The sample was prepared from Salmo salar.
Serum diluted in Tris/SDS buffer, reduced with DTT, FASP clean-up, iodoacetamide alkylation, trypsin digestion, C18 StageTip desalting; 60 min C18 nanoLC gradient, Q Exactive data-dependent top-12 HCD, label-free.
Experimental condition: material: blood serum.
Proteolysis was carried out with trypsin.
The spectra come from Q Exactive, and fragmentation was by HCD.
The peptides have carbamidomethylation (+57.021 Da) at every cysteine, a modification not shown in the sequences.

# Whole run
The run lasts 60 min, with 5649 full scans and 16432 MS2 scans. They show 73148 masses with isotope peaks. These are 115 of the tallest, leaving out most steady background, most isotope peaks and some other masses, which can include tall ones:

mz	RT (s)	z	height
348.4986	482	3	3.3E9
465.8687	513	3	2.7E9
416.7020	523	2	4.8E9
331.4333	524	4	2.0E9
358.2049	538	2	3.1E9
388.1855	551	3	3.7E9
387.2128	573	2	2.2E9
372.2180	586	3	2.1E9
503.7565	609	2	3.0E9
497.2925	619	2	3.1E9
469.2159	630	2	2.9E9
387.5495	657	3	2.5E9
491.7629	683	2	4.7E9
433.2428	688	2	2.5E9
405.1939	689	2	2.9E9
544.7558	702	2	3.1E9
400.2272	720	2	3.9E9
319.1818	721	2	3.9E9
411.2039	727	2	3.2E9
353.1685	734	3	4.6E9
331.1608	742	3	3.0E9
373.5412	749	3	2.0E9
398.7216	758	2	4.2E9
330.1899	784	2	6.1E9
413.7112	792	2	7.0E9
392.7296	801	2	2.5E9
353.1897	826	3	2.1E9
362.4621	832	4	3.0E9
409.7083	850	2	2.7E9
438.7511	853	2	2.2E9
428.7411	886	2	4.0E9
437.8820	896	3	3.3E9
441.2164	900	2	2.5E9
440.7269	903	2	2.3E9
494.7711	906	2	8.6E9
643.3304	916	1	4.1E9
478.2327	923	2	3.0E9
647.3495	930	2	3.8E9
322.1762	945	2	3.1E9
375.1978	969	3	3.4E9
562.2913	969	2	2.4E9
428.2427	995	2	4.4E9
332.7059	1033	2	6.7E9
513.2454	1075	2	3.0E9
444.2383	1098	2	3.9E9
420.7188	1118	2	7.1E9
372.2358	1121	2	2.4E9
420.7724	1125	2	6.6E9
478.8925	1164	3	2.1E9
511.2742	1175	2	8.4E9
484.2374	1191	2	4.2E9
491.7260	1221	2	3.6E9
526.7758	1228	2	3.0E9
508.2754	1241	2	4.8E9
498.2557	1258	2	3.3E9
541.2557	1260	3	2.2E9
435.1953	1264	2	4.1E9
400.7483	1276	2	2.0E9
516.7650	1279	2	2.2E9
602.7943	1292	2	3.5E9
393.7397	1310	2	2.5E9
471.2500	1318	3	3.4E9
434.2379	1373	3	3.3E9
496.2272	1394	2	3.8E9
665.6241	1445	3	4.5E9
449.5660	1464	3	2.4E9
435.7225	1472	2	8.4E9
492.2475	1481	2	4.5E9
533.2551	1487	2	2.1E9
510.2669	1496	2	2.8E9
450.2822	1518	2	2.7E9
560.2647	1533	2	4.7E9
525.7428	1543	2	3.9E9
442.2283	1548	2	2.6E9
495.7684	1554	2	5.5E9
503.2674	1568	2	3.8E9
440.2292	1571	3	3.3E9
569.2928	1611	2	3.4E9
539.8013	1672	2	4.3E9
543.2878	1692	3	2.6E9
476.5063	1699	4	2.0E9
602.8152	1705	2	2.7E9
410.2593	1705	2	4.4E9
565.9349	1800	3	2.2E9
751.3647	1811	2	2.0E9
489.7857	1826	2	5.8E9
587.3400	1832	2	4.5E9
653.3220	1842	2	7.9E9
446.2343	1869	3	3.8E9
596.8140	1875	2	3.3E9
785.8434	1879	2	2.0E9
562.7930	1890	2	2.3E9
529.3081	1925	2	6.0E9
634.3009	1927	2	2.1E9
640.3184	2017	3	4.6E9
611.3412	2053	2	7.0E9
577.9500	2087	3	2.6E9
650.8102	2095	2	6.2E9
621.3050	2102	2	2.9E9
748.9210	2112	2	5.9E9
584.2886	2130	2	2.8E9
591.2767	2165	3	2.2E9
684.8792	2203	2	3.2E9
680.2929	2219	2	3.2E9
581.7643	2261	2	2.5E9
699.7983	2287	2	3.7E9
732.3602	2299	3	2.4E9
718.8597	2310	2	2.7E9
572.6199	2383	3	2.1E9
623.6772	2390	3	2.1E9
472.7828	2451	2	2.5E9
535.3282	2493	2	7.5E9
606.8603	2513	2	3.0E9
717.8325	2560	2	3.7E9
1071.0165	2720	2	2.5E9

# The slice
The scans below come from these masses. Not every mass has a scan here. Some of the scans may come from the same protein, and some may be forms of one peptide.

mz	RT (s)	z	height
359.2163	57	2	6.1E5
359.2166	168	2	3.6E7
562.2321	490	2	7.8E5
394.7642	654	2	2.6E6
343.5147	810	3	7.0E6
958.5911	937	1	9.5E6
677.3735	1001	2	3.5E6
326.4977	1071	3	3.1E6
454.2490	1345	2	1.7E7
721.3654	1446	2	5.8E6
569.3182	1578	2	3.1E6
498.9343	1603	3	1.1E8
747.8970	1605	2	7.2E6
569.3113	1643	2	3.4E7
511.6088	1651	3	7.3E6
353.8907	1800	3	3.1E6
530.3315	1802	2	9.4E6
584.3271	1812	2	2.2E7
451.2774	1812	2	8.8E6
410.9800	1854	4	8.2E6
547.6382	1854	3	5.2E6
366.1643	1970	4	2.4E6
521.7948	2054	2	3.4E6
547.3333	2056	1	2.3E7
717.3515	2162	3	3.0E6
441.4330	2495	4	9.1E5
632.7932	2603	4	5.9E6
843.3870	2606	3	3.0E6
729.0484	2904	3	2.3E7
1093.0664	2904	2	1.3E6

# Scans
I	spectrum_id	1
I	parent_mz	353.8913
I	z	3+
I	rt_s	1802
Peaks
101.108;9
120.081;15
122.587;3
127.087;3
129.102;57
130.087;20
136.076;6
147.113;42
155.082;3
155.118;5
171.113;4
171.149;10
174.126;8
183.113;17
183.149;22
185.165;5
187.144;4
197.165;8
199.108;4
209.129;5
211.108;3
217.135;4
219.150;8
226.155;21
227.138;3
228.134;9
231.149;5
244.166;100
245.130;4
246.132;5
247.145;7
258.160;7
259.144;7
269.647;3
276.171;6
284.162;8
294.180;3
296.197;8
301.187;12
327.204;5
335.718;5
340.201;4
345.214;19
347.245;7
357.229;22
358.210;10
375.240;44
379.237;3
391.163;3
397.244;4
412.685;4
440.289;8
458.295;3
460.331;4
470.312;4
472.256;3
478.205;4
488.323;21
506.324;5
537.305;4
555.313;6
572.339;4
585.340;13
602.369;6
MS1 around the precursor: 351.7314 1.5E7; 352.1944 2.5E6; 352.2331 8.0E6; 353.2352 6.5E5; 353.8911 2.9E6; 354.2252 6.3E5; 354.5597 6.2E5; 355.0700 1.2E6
Peak assignments: 147.113 [y1], 244.166 [y2], 122.587 [y2^2], 345.214 [y3], 458.295 [y4], 572.339 [y5], 276.171 [b2], 375.240 [b3], 488.323 [b4], 602.369 [b5], 129.102 [y1-H2O], 130.087 [y1-NH3], 226.155 [y2-H2O], 227.138 [y2-NH3], 327.204 [y3-H2O], 440.289 [y4-H2O], 555.313 [y5-NH3], 258.160 [b2-H2O], 259.144 [b2-NH3], 357.229 [b3-H2O], 358.210 [b3-NH3], 470.312 [b4-H2O], 585.340 [b5-NH3], 101.108 [a1], 347.245 [a3], 460.331 [a4], 171.113 [internal TP-CO], 199.108 [internal TP], 219.150 [internal FV-CO], 228.134 [internal LN], 247.145 [internal FV], 120.081 [imm F]
Proposed sequence: KFVLNLTPK [0.99]

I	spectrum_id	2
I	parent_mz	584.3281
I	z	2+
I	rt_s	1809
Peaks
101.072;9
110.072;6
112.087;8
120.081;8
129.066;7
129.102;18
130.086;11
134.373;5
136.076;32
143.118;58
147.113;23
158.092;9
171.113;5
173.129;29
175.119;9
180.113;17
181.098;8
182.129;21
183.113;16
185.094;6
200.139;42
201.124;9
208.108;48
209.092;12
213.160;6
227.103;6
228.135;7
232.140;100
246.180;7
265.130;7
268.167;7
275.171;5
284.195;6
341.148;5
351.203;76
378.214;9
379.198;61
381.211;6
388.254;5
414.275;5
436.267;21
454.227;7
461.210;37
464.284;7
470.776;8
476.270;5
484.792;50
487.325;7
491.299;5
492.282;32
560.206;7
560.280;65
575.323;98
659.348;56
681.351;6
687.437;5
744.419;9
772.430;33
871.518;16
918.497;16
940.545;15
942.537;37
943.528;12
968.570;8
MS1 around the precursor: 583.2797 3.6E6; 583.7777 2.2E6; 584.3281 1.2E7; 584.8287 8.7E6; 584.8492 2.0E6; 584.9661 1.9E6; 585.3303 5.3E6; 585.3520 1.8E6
Peak assignments: 175.119 [y1], 232.140 [y2], 461.210 [y5], 560.280 [y6], 659.348 [y7], 772.430 [y8], 942.537 [y10], 158.092 [y1-NH3], 208.108 [b2-H2O], 209.092 [b2-NH3], 265.130 [b3-H2O], 378.214 [b4-H2O], 379.198 [b4-NH3], 491.299 [b5-H2O], 492.282 [b5-NH3], 918.497 [b10-H2O], 101.072 [a1], 575.323 [prec-H2O^2], 143.118 [internal GL-CO], 171.113 [internal GL], 213.160 [internal LV], 268.167 [internal PGL], 284.195 [internal GLL], 112.087 [imm R-NH3]
Proposed sequence: QPGLLVVGGDGR [0.99]

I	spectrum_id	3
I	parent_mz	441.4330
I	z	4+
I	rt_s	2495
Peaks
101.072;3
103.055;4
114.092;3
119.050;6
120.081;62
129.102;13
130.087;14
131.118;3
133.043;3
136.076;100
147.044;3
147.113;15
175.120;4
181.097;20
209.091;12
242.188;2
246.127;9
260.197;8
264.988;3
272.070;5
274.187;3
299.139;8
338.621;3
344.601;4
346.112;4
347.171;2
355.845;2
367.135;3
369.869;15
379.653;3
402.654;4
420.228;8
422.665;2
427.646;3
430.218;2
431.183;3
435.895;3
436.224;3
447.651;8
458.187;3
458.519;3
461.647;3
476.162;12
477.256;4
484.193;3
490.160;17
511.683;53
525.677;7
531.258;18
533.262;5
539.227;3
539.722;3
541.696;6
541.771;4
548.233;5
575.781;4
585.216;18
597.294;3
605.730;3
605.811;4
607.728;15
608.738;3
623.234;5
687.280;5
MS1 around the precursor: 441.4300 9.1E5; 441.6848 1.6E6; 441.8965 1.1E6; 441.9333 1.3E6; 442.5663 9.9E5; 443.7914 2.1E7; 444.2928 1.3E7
Peak assignments: -
Proposed sequence: unknown

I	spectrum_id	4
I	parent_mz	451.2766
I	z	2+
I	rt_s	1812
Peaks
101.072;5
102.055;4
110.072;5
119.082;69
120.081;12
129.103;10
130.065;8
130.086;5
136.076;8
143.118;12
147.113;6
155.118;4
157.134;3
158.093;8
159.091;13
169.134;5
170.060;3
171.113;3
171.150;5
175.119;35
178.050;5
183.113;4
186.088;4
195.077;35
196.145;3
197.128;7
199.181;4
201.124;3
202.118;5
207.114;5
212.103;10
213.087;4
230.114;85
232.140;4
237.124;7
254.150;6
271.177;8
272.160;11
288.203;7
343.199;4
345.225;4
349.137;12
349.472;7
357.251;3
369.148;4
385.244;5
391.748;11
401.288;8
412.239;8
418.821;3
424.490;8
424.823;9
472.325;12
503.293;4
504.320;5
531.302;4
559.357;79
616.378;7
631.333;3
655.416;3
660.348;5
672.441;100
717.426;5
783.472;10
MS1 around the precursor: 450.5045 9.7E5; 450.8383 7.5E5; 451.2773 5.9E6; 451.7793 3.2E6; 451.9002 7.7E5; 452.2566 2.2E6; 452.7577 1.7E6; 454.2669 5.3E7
Peak assignments: 175.119 [y1], 288.203 [y2], 401.288 [y3], 472.325 [y4], 559.357 [y5], 672.441 [y6], 230.114 [b2], 343.199 [b3], 158.093 [y1-NH3], 271.177 [y2-NH3], 655.416 [y6-NH3], 783.472 [y7-NH3], 391.748 [y7-H2O^2], 212.103 [b2-H2O], 213.087 [b2-NH3], 202.118 [a2], 183.113 [internal IS-H2O], 201.124 [internal IS], 254.150 [internal ISA-H2O], 272.160 [internal ISA], 385.244 [internal ISAL], 101.072 [imm Q]
Proposed sequence: TQISALLR [0.99]

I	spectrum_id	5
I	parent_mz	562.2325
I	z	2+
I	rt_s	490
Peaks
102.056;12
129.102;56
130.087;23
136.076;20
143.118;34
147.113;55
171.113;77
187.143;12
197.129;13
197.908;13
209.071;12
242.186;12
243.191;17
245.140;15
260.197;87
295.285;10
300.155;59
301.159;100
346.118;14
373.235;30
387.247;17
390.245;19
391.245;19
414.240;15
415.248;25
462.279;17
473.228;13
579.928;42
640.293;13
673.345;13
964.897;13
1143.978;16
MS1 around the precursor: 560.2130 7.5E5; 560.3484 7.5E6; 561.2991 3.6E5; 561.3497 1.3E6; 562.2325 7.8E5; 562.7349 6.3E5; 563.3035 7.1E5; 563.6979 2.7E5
Peak assignments: -
Proposed sequence: unidentified

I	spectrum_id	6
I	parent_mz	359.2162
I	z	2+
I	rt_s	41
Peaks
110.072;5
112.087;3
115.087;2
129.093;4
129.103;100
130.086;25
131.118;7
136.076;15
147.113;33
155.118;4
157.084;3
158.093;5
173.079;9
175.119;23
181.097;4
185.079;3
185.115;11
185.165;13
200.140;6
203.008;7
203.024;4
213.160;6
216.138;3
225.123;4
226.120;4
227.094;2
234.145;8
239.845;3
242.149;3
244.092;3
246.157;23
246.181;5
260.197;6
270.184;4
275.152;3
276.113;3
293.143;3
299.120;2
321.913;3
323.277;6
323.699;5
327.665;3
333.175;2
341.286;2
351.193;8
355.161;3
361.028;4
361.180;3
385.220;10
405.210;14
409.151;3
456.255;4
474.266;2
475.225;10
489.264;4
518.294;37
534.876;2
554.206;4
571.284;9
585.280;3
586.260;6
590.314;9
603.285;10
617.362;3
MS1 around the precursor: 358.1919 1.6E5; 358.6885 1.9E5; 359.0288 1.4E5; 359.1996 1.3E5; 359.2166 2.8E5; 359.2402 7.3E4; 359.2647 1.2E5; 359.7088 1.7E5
Peak assignments: -
Proposed sequence: unknown

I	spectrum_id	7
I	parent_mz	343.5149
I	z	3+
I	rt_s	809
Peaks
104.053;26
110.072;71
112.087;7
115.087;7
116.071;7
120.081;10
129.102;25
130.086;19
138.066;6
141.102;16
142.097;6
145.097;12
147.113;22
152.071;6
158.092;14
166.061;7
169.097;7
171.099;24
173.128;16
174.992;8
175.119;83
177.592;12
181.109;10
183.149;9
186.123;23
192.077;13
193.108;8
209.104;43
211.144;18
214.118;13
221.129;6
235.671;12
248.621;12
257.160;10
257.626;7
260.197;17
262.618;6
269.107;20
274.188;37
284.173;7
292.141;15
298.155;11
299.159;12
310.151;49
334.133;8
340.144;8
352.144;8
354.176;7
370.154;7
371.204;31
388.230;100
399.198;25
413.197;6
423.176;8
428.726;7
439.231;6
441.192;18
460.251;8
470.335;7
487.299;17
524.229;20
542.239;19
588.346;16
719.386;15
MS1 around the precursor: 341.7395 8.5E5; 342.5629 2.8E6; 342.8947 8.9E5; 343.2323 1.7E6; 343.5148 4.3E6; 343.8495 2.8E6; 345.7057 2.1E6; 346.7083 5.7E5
Peak assignments: 175.119 [y1], 274.188 [y2], 388.230 [y3], 487.299 [y4], 588.346 [y5], 719.386 [y6], 428.726 [y7^2], 310.151 [b3], 441.192 [b4], 542.239 [b5], 158.092 [y1-NH3], 257.160 [y2-NH3], 371.204 [y3-NH3], 292.141 [b3-H2O], 524.229 [b5-H2O], 262.618 [b5-H2O^2], 145.097 [a2], 413.197 [a4], 181.109 [internal AH-CO], 186.123 [internal VN-CO], 209.104 [internal AH], 214.118 [internal VN], 269.107 [internal HM], 340.144 [internal AHM], 352.144 [internal HMT-H2O], 370.154 [internal HMT], 104.053 [imm M], 110.072 [imm H], 112.087 [imm R-NH3]
Proposed sequence: TAHMTVNVR [0.99]

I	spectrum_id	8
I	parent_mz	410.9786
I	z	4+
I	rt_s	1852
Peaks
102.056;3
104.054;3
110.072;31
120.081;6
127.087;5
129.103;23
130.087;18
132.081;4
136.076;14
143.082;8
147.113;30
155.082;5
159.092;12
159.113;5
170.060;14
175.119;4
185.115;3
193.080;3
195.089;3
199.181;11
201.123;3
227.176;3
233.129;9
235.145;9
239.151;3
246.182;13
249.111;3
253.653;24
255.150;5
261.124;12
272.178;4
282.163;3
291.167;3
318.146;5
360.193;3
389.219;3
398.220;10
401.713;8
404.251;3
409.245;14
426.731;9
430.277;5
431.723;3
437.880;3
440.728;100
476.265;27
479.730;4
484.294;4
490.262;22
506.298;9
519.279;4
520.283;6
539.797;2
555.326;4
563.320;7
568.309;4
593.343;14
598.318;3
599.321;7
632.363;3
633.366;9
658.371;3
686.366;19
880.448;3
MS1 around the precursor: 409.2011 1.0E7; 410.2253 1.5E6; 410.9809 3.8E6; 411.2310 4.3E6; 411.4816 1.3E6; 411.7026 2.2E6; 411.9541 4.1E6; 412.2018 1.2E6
Peak assignments: 147.113 [y1], 246.182 [y2], 409.245 [y3], 506.298 [y4], 253.653 [y4^2], 563.320 [y5], 282.163 [y5^2], 555.326 [b5], 686.366 [b6], 880.448 [b8], 440.728 [b8^2], 490.262 [b9^2], 539.797 [b10^2], 568.309 [b11^2], 129.103 [y1-H2O], 130.087 [y1-NH3], 239.151 [b2-NH3], 431.723 [b8-H2O^2], 658.371 [a6], 127.087 [internal GP-CO], 155.082 [internal GP], 195.089 [internal HG], 233.129 [internal PY-CO], 261.124 [internal PY], 318.146 [internal GPY], 360.193 [internal PYV], 104.054 [imm M], 110.072 [imm H], 136.076 [imm Y]
Proposed sequence: VRLDAMHGVVGPYVK [0.99]

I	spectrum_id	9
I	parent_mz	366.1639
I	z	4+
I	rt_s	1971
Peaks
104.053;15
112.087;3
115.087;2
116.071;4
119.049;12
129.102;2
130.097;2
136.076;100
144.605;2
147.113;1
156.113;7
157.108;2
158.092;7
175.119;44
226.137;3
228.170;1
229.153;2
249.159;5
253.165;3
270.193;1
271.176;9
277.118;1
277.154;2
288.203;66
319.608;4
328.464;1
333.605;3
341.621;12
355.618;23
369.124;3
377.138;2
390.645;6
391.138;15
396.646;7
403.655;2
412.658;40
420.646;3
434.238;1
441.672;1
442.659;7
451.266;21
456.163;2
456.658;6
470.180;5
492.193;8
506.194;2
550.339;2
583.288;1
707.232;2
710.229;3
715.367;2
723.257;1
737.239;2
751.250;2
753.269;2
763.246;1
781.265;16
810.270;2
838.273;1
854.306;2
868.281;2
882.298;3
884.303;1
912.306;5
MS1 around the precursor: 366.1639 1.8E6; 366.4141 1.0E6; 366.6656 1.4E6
Peak assignments: 175.119 [y1], 288.203 [y2], 144.605 [y2^2], 451.266 [y3], 226.137 [y3^2], 506.194 [b8^2], 157.108 [y1-H2O], 158.092 [y1-NH3], 270.193 [y2-H2O], 271.176 [y2-NH3], 434.238 [y3-NH3], 249.159 [internal YI-CO], 277.154 [internal YI], 104.053 [imm M], 112.087 [imm R-NH3], 136.076 [imm Y]
Proposed sequence: SEM(+15.99)NKEEM(+15.99)YIR [0.35]; else something unlisted [0.65]

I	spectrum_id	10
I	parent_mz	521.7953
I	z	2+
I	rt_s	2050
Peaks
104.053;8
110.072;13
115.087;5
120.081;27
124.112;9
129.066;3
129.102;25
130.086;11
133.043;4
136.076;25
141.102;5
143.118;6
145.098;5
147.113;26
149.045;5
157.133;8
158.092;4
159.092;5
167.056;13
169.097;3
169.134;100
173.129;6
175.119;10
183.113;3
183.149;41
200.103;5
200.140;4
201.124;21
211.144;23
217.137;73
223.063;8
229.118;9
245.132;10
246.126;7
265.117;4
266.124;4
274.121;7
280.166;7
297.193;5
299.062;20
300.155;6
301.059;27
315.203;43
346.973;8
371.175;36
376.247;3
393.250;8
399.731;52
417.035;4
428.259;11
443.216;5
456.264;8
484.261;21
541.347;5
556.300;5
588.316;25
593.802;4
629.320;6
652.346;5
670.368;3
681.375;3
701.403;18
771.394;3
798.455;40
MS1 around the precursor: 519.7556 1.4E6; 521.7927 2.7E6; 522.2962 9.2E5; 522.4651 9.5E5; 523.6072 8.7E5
Peak assignments: 147.113 [y1], 315.203 [y3], 588.316 [y5], 701.403 [y6], 798.455 [y7], 399.731 [y7^2], 245.132 [b2], 129.102 [y1-H2O], 130.086 [y1-NH3], 200.140 [y2-H2O], 201.124 [y2-NH3], 297.193 [y3-H2O], 217.137 [a2], 371.175 [internal PLC], 484.261 [internal PLCL], 652.346 [internal PLCLPA], 104.053 [imm M], 133.043 [imm C(cam)]
Proposed sequence: IMPLCLPAK [0.99]

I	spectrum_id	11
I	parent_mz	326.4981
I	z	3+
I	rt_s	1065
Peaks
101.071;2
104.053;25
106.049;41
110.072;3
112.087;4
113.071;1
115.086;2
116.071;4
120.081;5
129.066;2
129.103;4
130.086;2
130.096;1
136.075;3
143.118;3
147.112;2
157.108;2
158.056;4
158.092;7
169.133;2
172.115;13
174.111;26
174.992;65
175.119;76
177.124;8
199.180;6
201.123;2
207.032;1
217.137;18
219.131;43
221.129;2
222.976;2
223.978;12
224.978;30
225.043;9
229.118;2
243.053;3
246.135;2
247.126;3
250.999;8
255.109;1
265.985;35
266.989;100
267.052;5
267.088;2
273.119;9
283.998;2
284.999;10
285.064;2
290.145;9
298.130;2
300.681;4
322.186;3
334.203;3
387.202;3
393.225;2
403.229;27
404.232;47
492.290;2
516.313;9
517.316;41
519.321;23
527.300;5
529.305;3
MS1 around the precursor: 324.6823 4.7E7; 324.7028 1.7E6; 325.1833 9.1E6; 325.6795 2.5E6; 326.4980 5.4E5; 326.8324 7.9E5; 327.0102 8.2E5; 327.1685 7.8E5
Peak assignments: -
Proposed sequence: none found

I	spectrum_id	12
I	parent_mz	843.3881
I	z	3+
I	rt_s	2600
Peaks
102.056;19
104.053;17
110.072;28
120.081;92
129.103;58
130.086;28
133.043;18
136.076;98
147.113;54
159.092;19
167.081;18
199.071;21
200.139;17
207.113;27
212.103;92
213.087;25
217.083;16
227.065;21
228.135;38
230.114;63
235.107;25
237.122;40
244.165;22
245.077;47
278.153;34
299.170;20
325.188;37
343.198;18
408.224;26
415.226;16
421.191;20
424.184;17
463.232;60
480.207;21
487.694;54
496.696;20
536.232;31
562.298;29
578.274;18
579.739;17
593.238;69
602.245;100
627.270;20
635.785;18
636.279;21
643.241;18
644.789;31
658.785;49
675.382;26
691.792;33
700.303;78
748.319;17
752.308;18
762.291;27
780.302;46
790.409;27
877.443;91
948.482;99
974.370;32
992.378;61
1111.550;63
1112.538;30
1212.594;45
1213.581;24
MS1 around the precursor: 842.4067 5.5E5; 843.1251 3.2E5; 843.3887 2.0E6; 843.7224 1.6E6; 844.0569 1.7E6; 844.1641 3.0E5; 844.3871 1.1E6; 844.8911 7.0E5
Peak assignments: 147.113 [y1], 278.153 [y2], 463.232 [y4], 562.298 [y5], 675.382 [y6], 790.409 [y7], 877.443 [y8], 948.482 [y9], 1111.550 [y10], 1212.594 [y11], 245.077 [b2], 643.241 [b6], 780.302 [b7], 992.378 [b9], 496.696 [b9^2], 602.245 [b11^2], 658.785 [b12^2], 129.103 [y1-H2O], 130.086 [y1-NH3], 227.065 [b2-H2O], 762.291 [b7-H2O], 974.370 [b9-H2O], 487.694 [b9-H2O^2], 593.238 [b11-H2O^2], 700.303 [b13-H2O^2], 102.056 [a1], 217.083 [a2], 752.308 [a7], 200.139 [internal NL-CO], 207.113 [internal YA-CO], 212.103 [internal PN], 213.087 [internal PD], 228.135 [internal NL], 235.107 [internal YA], 325.188 [internal PNL], 424.184 [internal PDPN], 104.053 [imm M], 110.072 [imm H], 120.081 [imm F], 136.076 [imm Y]
Proposed sequence: EDFGGHHPDPNLTYASDLVNAMK [0.99]

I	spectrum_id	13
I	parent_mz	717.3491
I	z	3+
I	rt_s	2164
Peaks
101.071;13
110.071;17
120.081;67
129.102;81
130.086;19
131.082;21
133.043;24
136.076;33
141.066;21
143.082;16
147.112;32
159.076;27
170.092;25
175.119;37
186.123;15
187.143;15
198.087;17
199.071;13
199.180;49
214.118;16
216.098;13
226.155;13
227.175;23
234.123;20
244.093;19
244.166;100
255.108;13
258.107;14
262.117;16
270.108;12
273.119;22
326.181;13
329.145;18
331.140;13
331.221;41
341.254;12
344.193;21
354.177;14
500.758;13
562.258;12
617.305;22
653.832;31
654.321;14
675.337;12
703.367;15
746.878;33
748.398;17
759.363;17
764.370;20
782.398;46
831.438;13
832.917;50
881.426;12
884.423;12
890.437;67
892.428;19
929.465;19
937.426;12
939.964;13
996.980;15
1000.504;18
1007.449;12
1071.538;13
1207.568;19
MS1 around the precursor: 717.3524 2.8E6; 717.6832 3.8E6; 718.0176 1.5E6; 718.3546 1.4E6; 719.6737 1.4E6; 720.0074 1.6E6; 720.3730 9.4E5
Peak assignments: 147.112 [y1], 244.166 [y2], 617.305 [y5], 764.370 [y6], 892.428 [y8], 1007.449 [y9], 341.254 [b3], 759.363 [b6], 929.465 [b8], 1000.504 [b9], 500.758 [b9^2], 1071.538 [b10], 129.102 [y1-H2O], 130.086 [y1-NH3], 226.155 [y2-H2O], 214.118 [internal AAA], 244.093 [internal ADG], 258.107 [internal AAD], 329.145 [internal AAAD], 120.081 [imm F], 133.043 [imm C(cam)]
Proposed sequence: KIVCEELGAAADGAFNCVPK via the M+1 peak [0.99]

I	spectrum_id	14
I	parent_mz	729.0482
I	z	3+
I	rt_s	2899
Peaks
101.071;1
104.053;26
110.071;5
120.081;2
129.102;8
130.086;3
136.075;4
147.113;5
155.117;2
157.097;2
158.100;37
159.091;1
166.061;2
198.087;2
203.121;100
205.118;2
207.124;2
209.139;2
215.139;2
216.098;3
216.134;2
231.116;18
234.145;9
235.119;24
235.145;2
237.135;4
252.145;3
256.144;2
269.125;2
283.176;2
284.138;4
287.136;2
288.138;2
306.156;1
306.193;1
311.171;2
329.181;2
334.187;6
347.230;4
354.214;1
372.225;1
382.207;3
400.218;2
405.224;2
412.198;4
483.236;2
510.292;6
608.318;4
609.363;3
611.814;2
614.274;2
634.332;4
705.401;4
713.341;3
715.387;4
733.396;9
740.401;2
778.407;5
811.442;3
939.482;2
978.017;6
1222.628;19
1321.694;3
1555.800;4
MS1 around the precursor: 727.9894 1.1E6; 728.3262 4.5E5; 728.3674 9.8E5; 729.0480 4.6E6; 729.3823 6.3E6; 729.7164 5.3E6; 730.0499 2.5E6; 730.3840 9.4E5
Peak assignments: 147.113 [y1], 234.145 [y2], 347.230 [y3], 510.292 [y4], 609.363 [y5], 740.401 [y6], 811.442 [y7], 1222.628 [y10], 611.814 [y10^2], 1321.694 [y11], 1555.800 [y13], 778.407 [y13^2], 978.017 [y18^2], 231.116 [b2], 288.138 [b3], 129.102 [y1-H2O], 130.086 [y1-NH3], 216.134 [y2-H2O], 203.121 [a2], 157.097 [internal VG], 198.087 [internal GGT-H2O], 207.124 [internal PH-CO], 209.139 [internal HV-CO], 215.139 [internal TL], 216.098 [internal GGT], 235.119 [internal PH], 237.135 [internal HV], 256.144 [internal PW-CO], 284.138 [internal PW], 306.156 [internal APH], 329.181 [internal GGTL], 334.187 [internal PHV], 405.224 [internal APHV], 412.198 [internal PWQ], 483.236 [internal PWQA], 614.274 [internal PWQAM], 713.341 [internal PWQAMV], 101.071 [imm Q], 104.053 [imm M], 110.071 [imm H], 136.075 [imm Y], 159.091 [imm W]
Proposed sequence: MVGGTLAPHVPWQAMVYLSK [0.99]

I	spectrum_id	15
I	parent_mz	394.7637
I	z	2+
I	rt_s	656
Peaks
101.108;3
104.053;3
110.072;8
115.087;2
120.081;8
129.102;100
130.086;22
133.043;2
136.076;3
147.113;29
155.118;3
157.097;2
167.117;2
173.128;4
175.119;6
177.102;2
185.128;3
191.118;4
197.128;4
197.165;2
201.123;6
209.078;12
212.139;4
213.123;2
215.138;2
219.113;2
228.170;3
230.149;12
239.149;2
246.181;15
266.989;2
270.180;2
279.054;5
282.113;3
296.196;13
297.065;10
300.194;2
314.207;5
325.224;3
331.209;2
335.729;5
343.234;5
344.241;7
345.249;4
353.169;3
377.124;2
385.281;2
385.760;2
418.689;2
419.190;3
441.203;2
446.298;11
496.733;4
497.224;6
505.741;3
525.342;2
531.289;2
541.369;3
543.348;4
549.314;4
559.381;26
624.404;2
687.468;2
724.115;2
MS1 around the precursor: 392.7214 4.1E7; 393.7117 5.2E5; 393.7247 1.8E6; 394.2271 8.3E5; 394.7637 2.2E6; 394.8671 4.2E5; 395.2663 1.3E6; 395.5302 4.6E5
Peak assignments: 147.113 [y1], 246.181 [y2], 345.249 [y3], 446.298 [y4], 559.381 [y5], 344.241 [y6^2], 230.149 [b2], 343.234 [b3], 543.348 [b5], 129.102 [y1-H2O], 130.086 [y1-NH3], 228.170 [y2-H2O], 215.138 [y4-NH3^2], 541.369 [y5-H2O], 335.729 [y6-NH3^2], 212.139 [b2-H2O], 213.123 [b2-NH3], 325.224 [b3-H2O], 525.342 [b5-H2O], 624.404 [b6-H2O], 385.760 [prec-H2O^2], 296.196 [internal ITV-H2O], 300.194 [internal TVV], 314.207 [internal ITV], 101.108 [imm K]
Proposed sequence: TKITVVK [0.99]

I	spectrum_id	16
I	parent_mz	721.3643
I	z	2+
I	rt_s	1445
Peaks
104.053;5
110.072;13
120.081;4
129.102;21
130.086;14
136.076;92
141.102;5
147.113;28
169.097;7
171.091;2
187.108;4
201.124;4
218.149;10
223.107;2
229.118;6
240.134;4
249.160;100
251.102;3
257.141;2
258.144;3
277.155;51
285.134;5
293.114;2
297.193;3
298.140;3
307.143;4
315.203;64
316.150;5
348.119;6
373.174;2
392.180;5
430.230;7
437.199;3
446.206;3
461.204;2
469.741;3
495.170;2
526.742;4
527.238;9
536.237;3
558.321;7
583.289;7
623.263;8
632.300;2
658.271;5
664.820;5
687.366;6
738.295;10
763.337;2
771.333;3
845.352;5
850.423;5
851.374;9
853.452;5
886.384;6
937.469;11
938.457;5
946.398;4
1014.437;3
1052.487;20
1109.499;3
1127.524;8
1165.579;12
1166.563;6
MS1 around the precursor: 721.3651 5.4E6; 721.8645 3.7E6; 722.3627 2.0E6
Peak assignments: 147.113 [y1], 218.149 [y2], 315.203 [y3], 430.230 [y4], 558.321 [y5], 687.366 [y6], 850.423 [y7], 937.469 [y8], 1052.487 [y9], 526.742 [y9^2], 1165.579 [y10], 583.289 [y10^2], 664.820 [y11^2], 277.155 [b2], 1127.524 [b9], 129.102 [y1-H2O], 130.086 [y1-NH3], 201.124 [y2-NH3], 297.193 [y3-H2O], 249.160 [a2], 141.102 [internal PA-CO], 169.097 [internal PA], 223.107 [internal SY-CO], 229.118 [internal ID], 240.134 [internal EK-H2O], 251.102 [internal SY], 258.144 [internal EK], 293.114 [internal YE], 298.140 [internal IDS-H2O], 316.150 [internal IDS], 373.174 [internal EKD], 392.180 [internal YID], 495.170 [internal DSYE], 536.237 [internal YEKD], 136.076 [imm Y]
Proposed sequence: LYIDSYEKDPAK [0.99]

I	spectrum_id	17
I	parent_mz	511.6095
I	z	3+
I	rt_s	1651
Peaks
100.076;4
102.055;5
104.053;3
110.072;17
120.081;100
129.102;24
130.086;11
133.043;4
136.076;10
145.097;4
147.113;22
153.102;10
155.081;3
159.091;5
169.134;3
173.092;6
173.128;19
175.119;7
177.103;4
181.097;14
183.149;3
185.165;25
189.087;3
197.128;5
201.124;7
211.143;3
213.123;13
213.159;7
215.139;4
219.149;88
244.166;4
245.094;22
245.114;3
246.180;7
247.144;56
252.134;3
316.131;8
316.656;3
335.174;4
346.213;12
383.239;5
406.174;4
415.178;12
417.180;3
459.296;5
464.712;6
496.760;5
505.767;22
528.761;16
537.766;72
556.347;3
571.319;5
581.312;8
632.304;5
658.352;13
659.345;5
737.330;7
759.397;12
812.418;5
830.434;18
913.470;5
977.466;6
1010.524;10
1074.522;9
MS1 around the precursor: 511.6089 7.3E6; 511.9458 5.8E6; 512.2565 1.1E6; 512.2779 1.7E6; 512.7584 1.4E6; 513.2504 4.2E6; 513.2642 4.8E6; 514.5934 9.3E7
Peak assignments: 147.113 [y1], 246.180 [y2], 383.239 [y3], 571.319 [y5], 658.352 [y6], 759.397 [y7], 830.434 [y8], 977.466 [y9], 1074.522 [y10], 537.766 [y10^2], 247.144 [b2], 346.213 [b3], 459.296 [b4], 556.347 [b5], 129.102 [y1-H2O], 130.086 [y1-NH3], 812.418 [y8-H2O], 913.470 [y9-CH4SO], 1010.524 [y10-CH4SO], 505.767 [y10-CH4SO^2], 528.761 [y10-H2O^2], 219.149 [a2], 145.097 [internal AT-CO], 155.081 [internal AT-H2O], 173.092 [internal AT], 183.149 [internal IP-CO], 185.165 [internal VI-CO], 189.087 [internal TS], 211.143 [internal IP], 213.159 [internal VI], 245.094 [internal PM(+15.99)], 316.131 [internal PM(+15.99)A], 417.180 [internal PM(+15.99)AT], 104.053 [imm M], 110.072 [imm H], 120.081 [imm F]
Proposed sequence: VFVIPM(+15.99)ATSTSHVK [0.99]

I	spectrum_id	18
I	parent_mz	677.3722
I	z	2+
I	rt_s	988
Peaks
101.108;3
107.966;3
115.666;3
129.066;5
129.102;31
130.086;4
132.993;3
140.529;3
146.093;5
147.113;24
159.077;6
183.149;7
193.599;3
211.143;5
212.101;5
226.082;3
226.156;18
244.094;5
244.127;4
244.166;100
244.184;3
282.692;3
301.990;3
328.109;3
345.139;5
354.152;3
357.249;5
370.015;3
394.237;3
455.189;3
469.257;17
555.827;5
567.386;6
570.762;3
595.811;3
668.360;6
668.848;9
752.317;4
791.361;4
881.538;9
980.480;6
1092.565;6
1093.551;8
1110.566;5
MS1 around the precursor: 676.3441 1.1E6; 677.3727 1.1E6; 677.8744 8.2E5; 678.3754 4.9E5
Peak assignments: 147.113 [y1], 244.166 [y2], 357.249 [y3], 567.386 [y5], 881.538 [y8], 555.827 [y10^2], 244.094 [b2], 345.139 [b3], 1110.566 [b10], 129.102 [y1-H2O], 130.086 [y1-NH3], 226.156 [y2-H2O], 226.082 [b2-H2O], 328.109 [b3-NH3], 455.189 [b4-H2O], 1092.565 [b10-H2O], 1093.551 [b10-NH3], 595.811 [b11-NH3^2], 668.360 [prec-H2O^2], 668.848 [prec-NH3^2], 183.149 [internal PI-CO], 211.143 [internal PI], 101.108 [imm K]
Proposed sequence: QDTQGKEPIIPK [0.99]

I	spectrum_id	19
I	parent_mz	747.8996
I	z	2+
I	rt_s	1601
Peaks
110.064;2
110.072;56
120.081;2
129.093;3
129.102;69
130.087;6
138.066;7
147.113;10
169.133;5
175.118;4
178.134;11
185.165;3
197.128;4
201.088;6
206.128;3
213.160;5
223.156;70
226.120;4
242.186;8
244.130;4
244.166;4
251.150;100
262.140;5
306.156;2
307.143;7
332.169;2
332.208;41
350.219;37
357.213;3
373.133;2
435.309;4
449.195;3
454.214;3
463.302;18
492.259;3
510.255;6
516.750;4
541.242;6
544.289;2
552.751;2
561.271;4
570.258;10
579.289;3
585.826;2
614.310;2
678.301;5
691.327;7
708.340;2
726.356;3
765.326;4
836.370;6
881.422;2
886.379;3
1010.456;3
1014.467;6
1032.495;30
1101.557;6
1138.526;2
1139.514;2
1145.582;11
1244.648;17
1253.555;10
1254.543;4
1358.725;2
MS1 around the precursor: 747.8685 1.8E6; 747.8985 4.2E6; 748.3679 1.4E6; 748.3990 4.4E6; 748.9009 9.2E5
Peak assignments: 147.113 [y1], 307.143 [y2], 454.214 [y3], 541.242 [y4], 678.301 [y5], 765.326 [y6], 836.370 [y7], 1032.495 [y9], 516.750 [y9^2], 1145.582 [y10], 1244.648 [y11], 251.150 [b2], 350.219 [b3], 463.302 [b4], 129.102 [y1-H2O], 130.087 [y1-NH3], 614.310 [y11-NH3^2], 332.208 [b3-H2O], 585.826 [b11-H2O^2], 223.156 [a2], 435.309 [a4], 169.133 [internal PV-CO], 185.165 [internal LV-CO], 197.128 [internal PV], 213.160 [internal LV], 492.259 [internal PVASH], 579.289 [internal PVASHS], 110.072 [imm H], 120.081 [imm F]
Proposed sequence: HLVLPVASHSFCK [0.99]

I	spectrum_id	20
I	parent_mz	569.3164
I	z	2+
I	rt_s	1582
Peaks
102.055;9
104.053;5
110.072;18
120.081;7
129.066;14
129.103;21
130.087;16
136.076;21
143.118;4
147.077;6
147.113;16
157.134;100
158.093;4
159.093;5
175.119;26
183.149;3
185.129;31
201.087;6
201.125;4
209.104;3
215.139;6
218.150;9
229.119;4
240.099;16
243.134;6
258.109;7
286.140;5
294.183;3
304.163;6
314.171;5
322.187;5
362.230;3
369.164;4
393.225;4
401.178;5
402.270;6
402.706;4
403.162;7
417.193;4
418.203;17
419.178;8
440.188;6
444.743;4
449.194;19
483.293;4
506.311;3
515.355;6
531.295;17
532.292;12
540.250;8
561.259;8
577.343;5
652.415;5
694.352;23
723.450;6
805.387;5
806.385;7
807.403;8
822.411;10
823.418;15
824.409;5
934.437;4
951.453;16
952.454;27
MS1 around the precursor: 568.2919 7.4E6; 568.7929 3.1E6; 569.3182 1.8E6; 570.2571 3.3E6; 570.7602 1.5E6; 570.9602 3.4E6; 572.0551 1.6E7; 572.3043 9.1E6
Peak assignments: 147.113 [y1], 218.150 [y2], 402.270 [y4], 515.355 [y5], 652.415 [y6], 723.450 [y7], 362.230 [y7^2], 483.293 [y9^2], 286.140 [b3], 807.403 [b8], 129.103 [y1-H2O], 130.087 [y1-NH3], 201.125 [y2-NH3], 532.292 [y10-NH3^2], 102.055 [imm E], 110.072 [imm H]
Proposed sequence: GDLEAHLALAK [0.99]
Another precursor seems to contribute: AIEQYLNER, charge 2, m/z 568.29; its peaks: 175.119 [y1], 185.129 [b2], 304.163 [y2], 314.171 [b3], 418.203 [y3], 694.352 [y5], 822.411 [y6], 951.453 [y7]

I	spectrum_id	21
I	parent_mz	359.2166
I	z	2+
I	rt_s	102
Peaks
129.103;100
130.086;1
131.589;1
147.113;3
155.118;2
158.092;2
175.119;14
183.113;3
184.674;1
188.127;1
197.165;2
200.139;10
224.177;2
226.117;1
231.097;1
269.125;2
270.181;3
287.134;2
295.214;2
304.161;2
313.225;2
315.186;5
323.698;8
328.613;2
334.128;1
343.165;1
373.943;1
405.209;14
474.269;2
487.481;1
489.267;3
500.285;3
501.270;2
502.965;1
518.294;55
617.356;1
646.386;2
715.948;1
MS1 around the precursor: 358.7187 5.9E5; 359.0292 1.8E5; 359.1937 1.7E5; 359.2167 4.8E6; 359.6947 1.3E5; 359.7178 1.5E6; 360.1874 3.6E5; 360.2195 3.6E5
Peak assignments: -
Proposed sequence: unknown

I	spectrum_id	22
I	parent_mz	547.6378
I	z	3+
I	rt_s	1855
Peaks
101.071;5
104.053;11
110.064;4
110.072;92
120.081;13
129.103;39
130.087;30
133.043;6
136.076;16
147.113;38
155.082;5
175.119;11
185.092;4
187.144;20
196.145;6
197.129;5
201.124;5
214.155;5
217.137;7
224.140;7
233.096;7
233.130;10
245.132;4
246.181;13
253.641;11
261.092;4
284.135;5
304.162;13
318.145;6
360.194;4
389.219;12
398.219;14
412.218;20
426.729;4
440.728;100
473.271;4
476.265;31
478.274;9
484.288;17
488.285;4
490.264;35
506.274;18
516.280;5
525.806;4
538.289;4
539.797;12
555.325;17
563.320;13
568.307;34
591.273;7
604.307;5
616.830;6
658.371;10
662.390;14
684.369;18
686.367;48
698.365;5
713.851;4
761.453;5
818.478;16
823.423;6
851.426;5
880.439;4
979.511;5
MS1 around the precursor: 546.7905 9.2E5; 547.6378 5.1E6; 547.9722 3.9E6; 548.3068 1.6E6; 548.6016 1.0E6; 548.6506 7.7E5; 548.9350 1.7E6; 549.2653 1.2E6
Same neutral mass as scan 8, in a different charge state and at about the same time. Shared peaks include that scan's b8, b8^2, b9^2, b10^2, b11^2, y1, y2 and y5.
Peak assignments: 147.113 [y1], 246.181 [y2], 563.320 [y5], 662.390 [y6], 761.453 [y7], 818.478 [y8], 478.274 [y9^2], 484.288 [b4], 555.325 [b5], 686.367 [b6], 823.423 [b7], 412.218 [b7^2], 880.439 [b8], 440.728 [b8^2], 979.511 [b9], 490.264 [b9^2], 539.797 [b10^2], 568.307 [b11^2], 616.830 [b12^2], 698.365 [b13^2], 129.103 [y1-H2O], 130.087 [y1-NH3], 488.285 [y4-H2O], 684.369 [y13-H2O^2], 658.371 [a6], 155.082 [internal GP], 318.145 [internal GPY], 360.194 [internal PYV], 104.053 [imm M], 110.072 [imm H], 136.076 [imm Y]
Proposed sequence: VRLDAMHGVVGPYVK [0.99]

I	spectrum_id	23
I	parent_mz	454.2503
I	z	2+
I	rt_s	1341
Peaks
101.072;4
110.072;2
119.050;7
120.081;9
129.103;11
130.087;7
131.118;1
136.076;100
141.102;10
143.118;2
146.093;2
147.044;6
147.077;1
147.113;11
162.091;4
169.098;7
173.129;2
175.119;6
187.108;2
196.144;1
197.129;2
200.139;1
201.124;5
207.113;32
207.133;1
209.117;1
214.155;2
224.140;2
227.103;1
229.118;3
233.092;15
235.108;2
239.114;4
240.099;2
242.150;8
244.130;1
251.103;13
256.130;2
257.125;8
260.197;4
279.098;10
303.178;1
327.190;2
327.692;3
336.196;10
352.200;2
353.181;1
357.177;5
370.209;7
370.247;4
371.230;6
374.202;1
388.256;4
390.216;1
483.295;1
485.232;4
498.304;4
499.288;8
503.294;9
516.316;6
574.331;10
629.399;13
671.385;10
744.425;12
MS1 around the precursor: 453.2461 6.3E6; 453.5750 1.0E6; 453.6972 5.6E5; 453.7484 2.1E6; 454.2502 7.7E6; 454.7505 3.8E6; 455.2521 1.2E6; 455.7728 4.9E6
Peak assignments: 147.113 [y1], 260.197 [y2], 388.256 [y3], 516.316 [y4], 629.399 [y5], 744.425 [y6], 279.098 [b2], 129.103 [y1-H2O], 130.087 [y1-NH3], 370.247 [y3-H2O], 371.230 [y3-NH3], 498.304 [y4-H2O], 499.288 [y4-NH3], 251.103 [a2], 201.124 [internal DI-CO], 214.155 [internal IQ-CO], 229.118 [internal DI], 242.150 [internal IQ], 257.125 [internal QQ], 357.177 [internal DIQ], 370.209 [internal IQQ], 483.295 [internal IQQI], 101.072 [imm Q], 136.076 [imm Y]
Proposed sequence: YDIQQIK [0.90]

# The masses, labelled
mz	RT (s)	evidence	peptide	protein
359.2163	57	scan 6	unassigned	-
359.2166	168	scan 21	unassigned	-
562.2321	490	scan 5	unassigned	-
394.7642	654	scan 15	TKITVVK	pgm1
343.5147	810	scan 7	TAHMTVNVR	Vascular cell adhesion protein 1 isoform X1 (A0A1S3QXK6)
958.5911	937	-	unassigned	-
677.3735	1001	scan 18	QDTQGKEPIIPK	Haptoglobin-like (A0A1S3R0A6)
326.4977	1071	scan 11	unassigned	-
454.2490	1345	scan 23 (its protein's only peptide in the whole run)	YDIQQIK	Metalloproteinase inhibitor 2 (A0A1S3S1P2) (rests on one peptide)
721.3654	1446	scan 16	LYIDSYEKDPAK	pgm1
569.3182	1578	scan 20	GDLEAHLALAK	hyal3
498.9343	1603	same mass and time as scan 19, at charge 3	HLVLPVASHSFCK	Haptoglobin-like (A0A1S3R0A6)
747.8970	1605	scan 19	HLVLPVASHSFCK	Haptoglobin-like (A0A1S3R0A6)
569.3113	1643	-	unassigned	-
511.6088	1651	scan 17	VFVIPM(+15.99)ATSTSHVK	Pentraxin family member (P79905)
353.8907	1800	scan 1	KFVLNLTPK	Vascular cell adhesion protein 1 isoform X1 (A0A1S3QXK6)
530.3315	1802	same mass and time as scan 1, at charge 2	KFVLNLTPK	Vascular cell adhesion protein 1 isoform X1 (A0A1S3QXK6)
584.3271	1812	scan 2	QPGLLVVGGDGR	pgm1
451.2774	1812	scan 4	TQISALLR	hyal3
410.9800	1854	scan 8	VRLDAMHGVVGPYVK	pgm1
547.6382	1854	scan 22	VRLDAMHGVVGPYVK	pgm1
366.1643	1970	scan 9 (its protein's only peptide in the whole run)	SEM(+15.99)NKEEM(+15.99)YIR (only a guess)	LOW QUALITY PROTEIN: dedicator of cytokinesis protein 3-like (A0ABM3CR04), if the peptide is right (rests on one peptide)
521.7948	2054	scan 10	IMPLCLPAK	trypsin (A0ABM3EUG9)
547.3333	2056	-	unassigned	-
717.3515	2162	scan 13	KIVCEELGAAADGAFNCVPK via the M+1 peak	pgm1
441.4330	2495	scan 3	unassigned	-
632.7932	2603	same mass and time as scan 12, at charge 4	EDFGGHHPDPNLTYASDLVNAMK	pgm1
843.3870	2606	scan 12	EDFGGHHPDPNLTYASDLVNAMK	pgm1
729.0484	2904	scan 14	MVGGTLAPHVPWQAMVYLSK	Haptoglobin-like (A0A1S3R0A6)
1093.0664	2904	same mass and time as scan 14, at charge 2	MVGGTLAPHVPWQAMVYLSK	Haptoglobin-like (A0A1S3R0A6)

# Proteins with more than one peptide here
- Scans 1 and 7: 2 peptides of Vascular cell adhesion protein 1 isoform X1 (LOC106598299, A0A1S3QXK6). These scans cover residues 49-57 and 513-521 of its 646 residues.
- Scans 2, 8, 12, 13, 15, 16 and 22: 6 peptides of Phosphoglucomutase-1 (pgm1, B5DG72). These scans cover residues 2-8, 53-64, 219-276 and 515-526 of its 561 residues.
- Scans 4 and 20: 2 peptides of Hyaluronidase (hyal3, A0A1S3LI78). These scans cover residues 113-131 of its 437 residues.
- Scans 14, 18 and 19: 3 peptides of Haptoglobin-like (LOC106598822, A0A1S3R0A6). These scans cover residues 46-65, 97-108 and 200-212 of its 316 residues.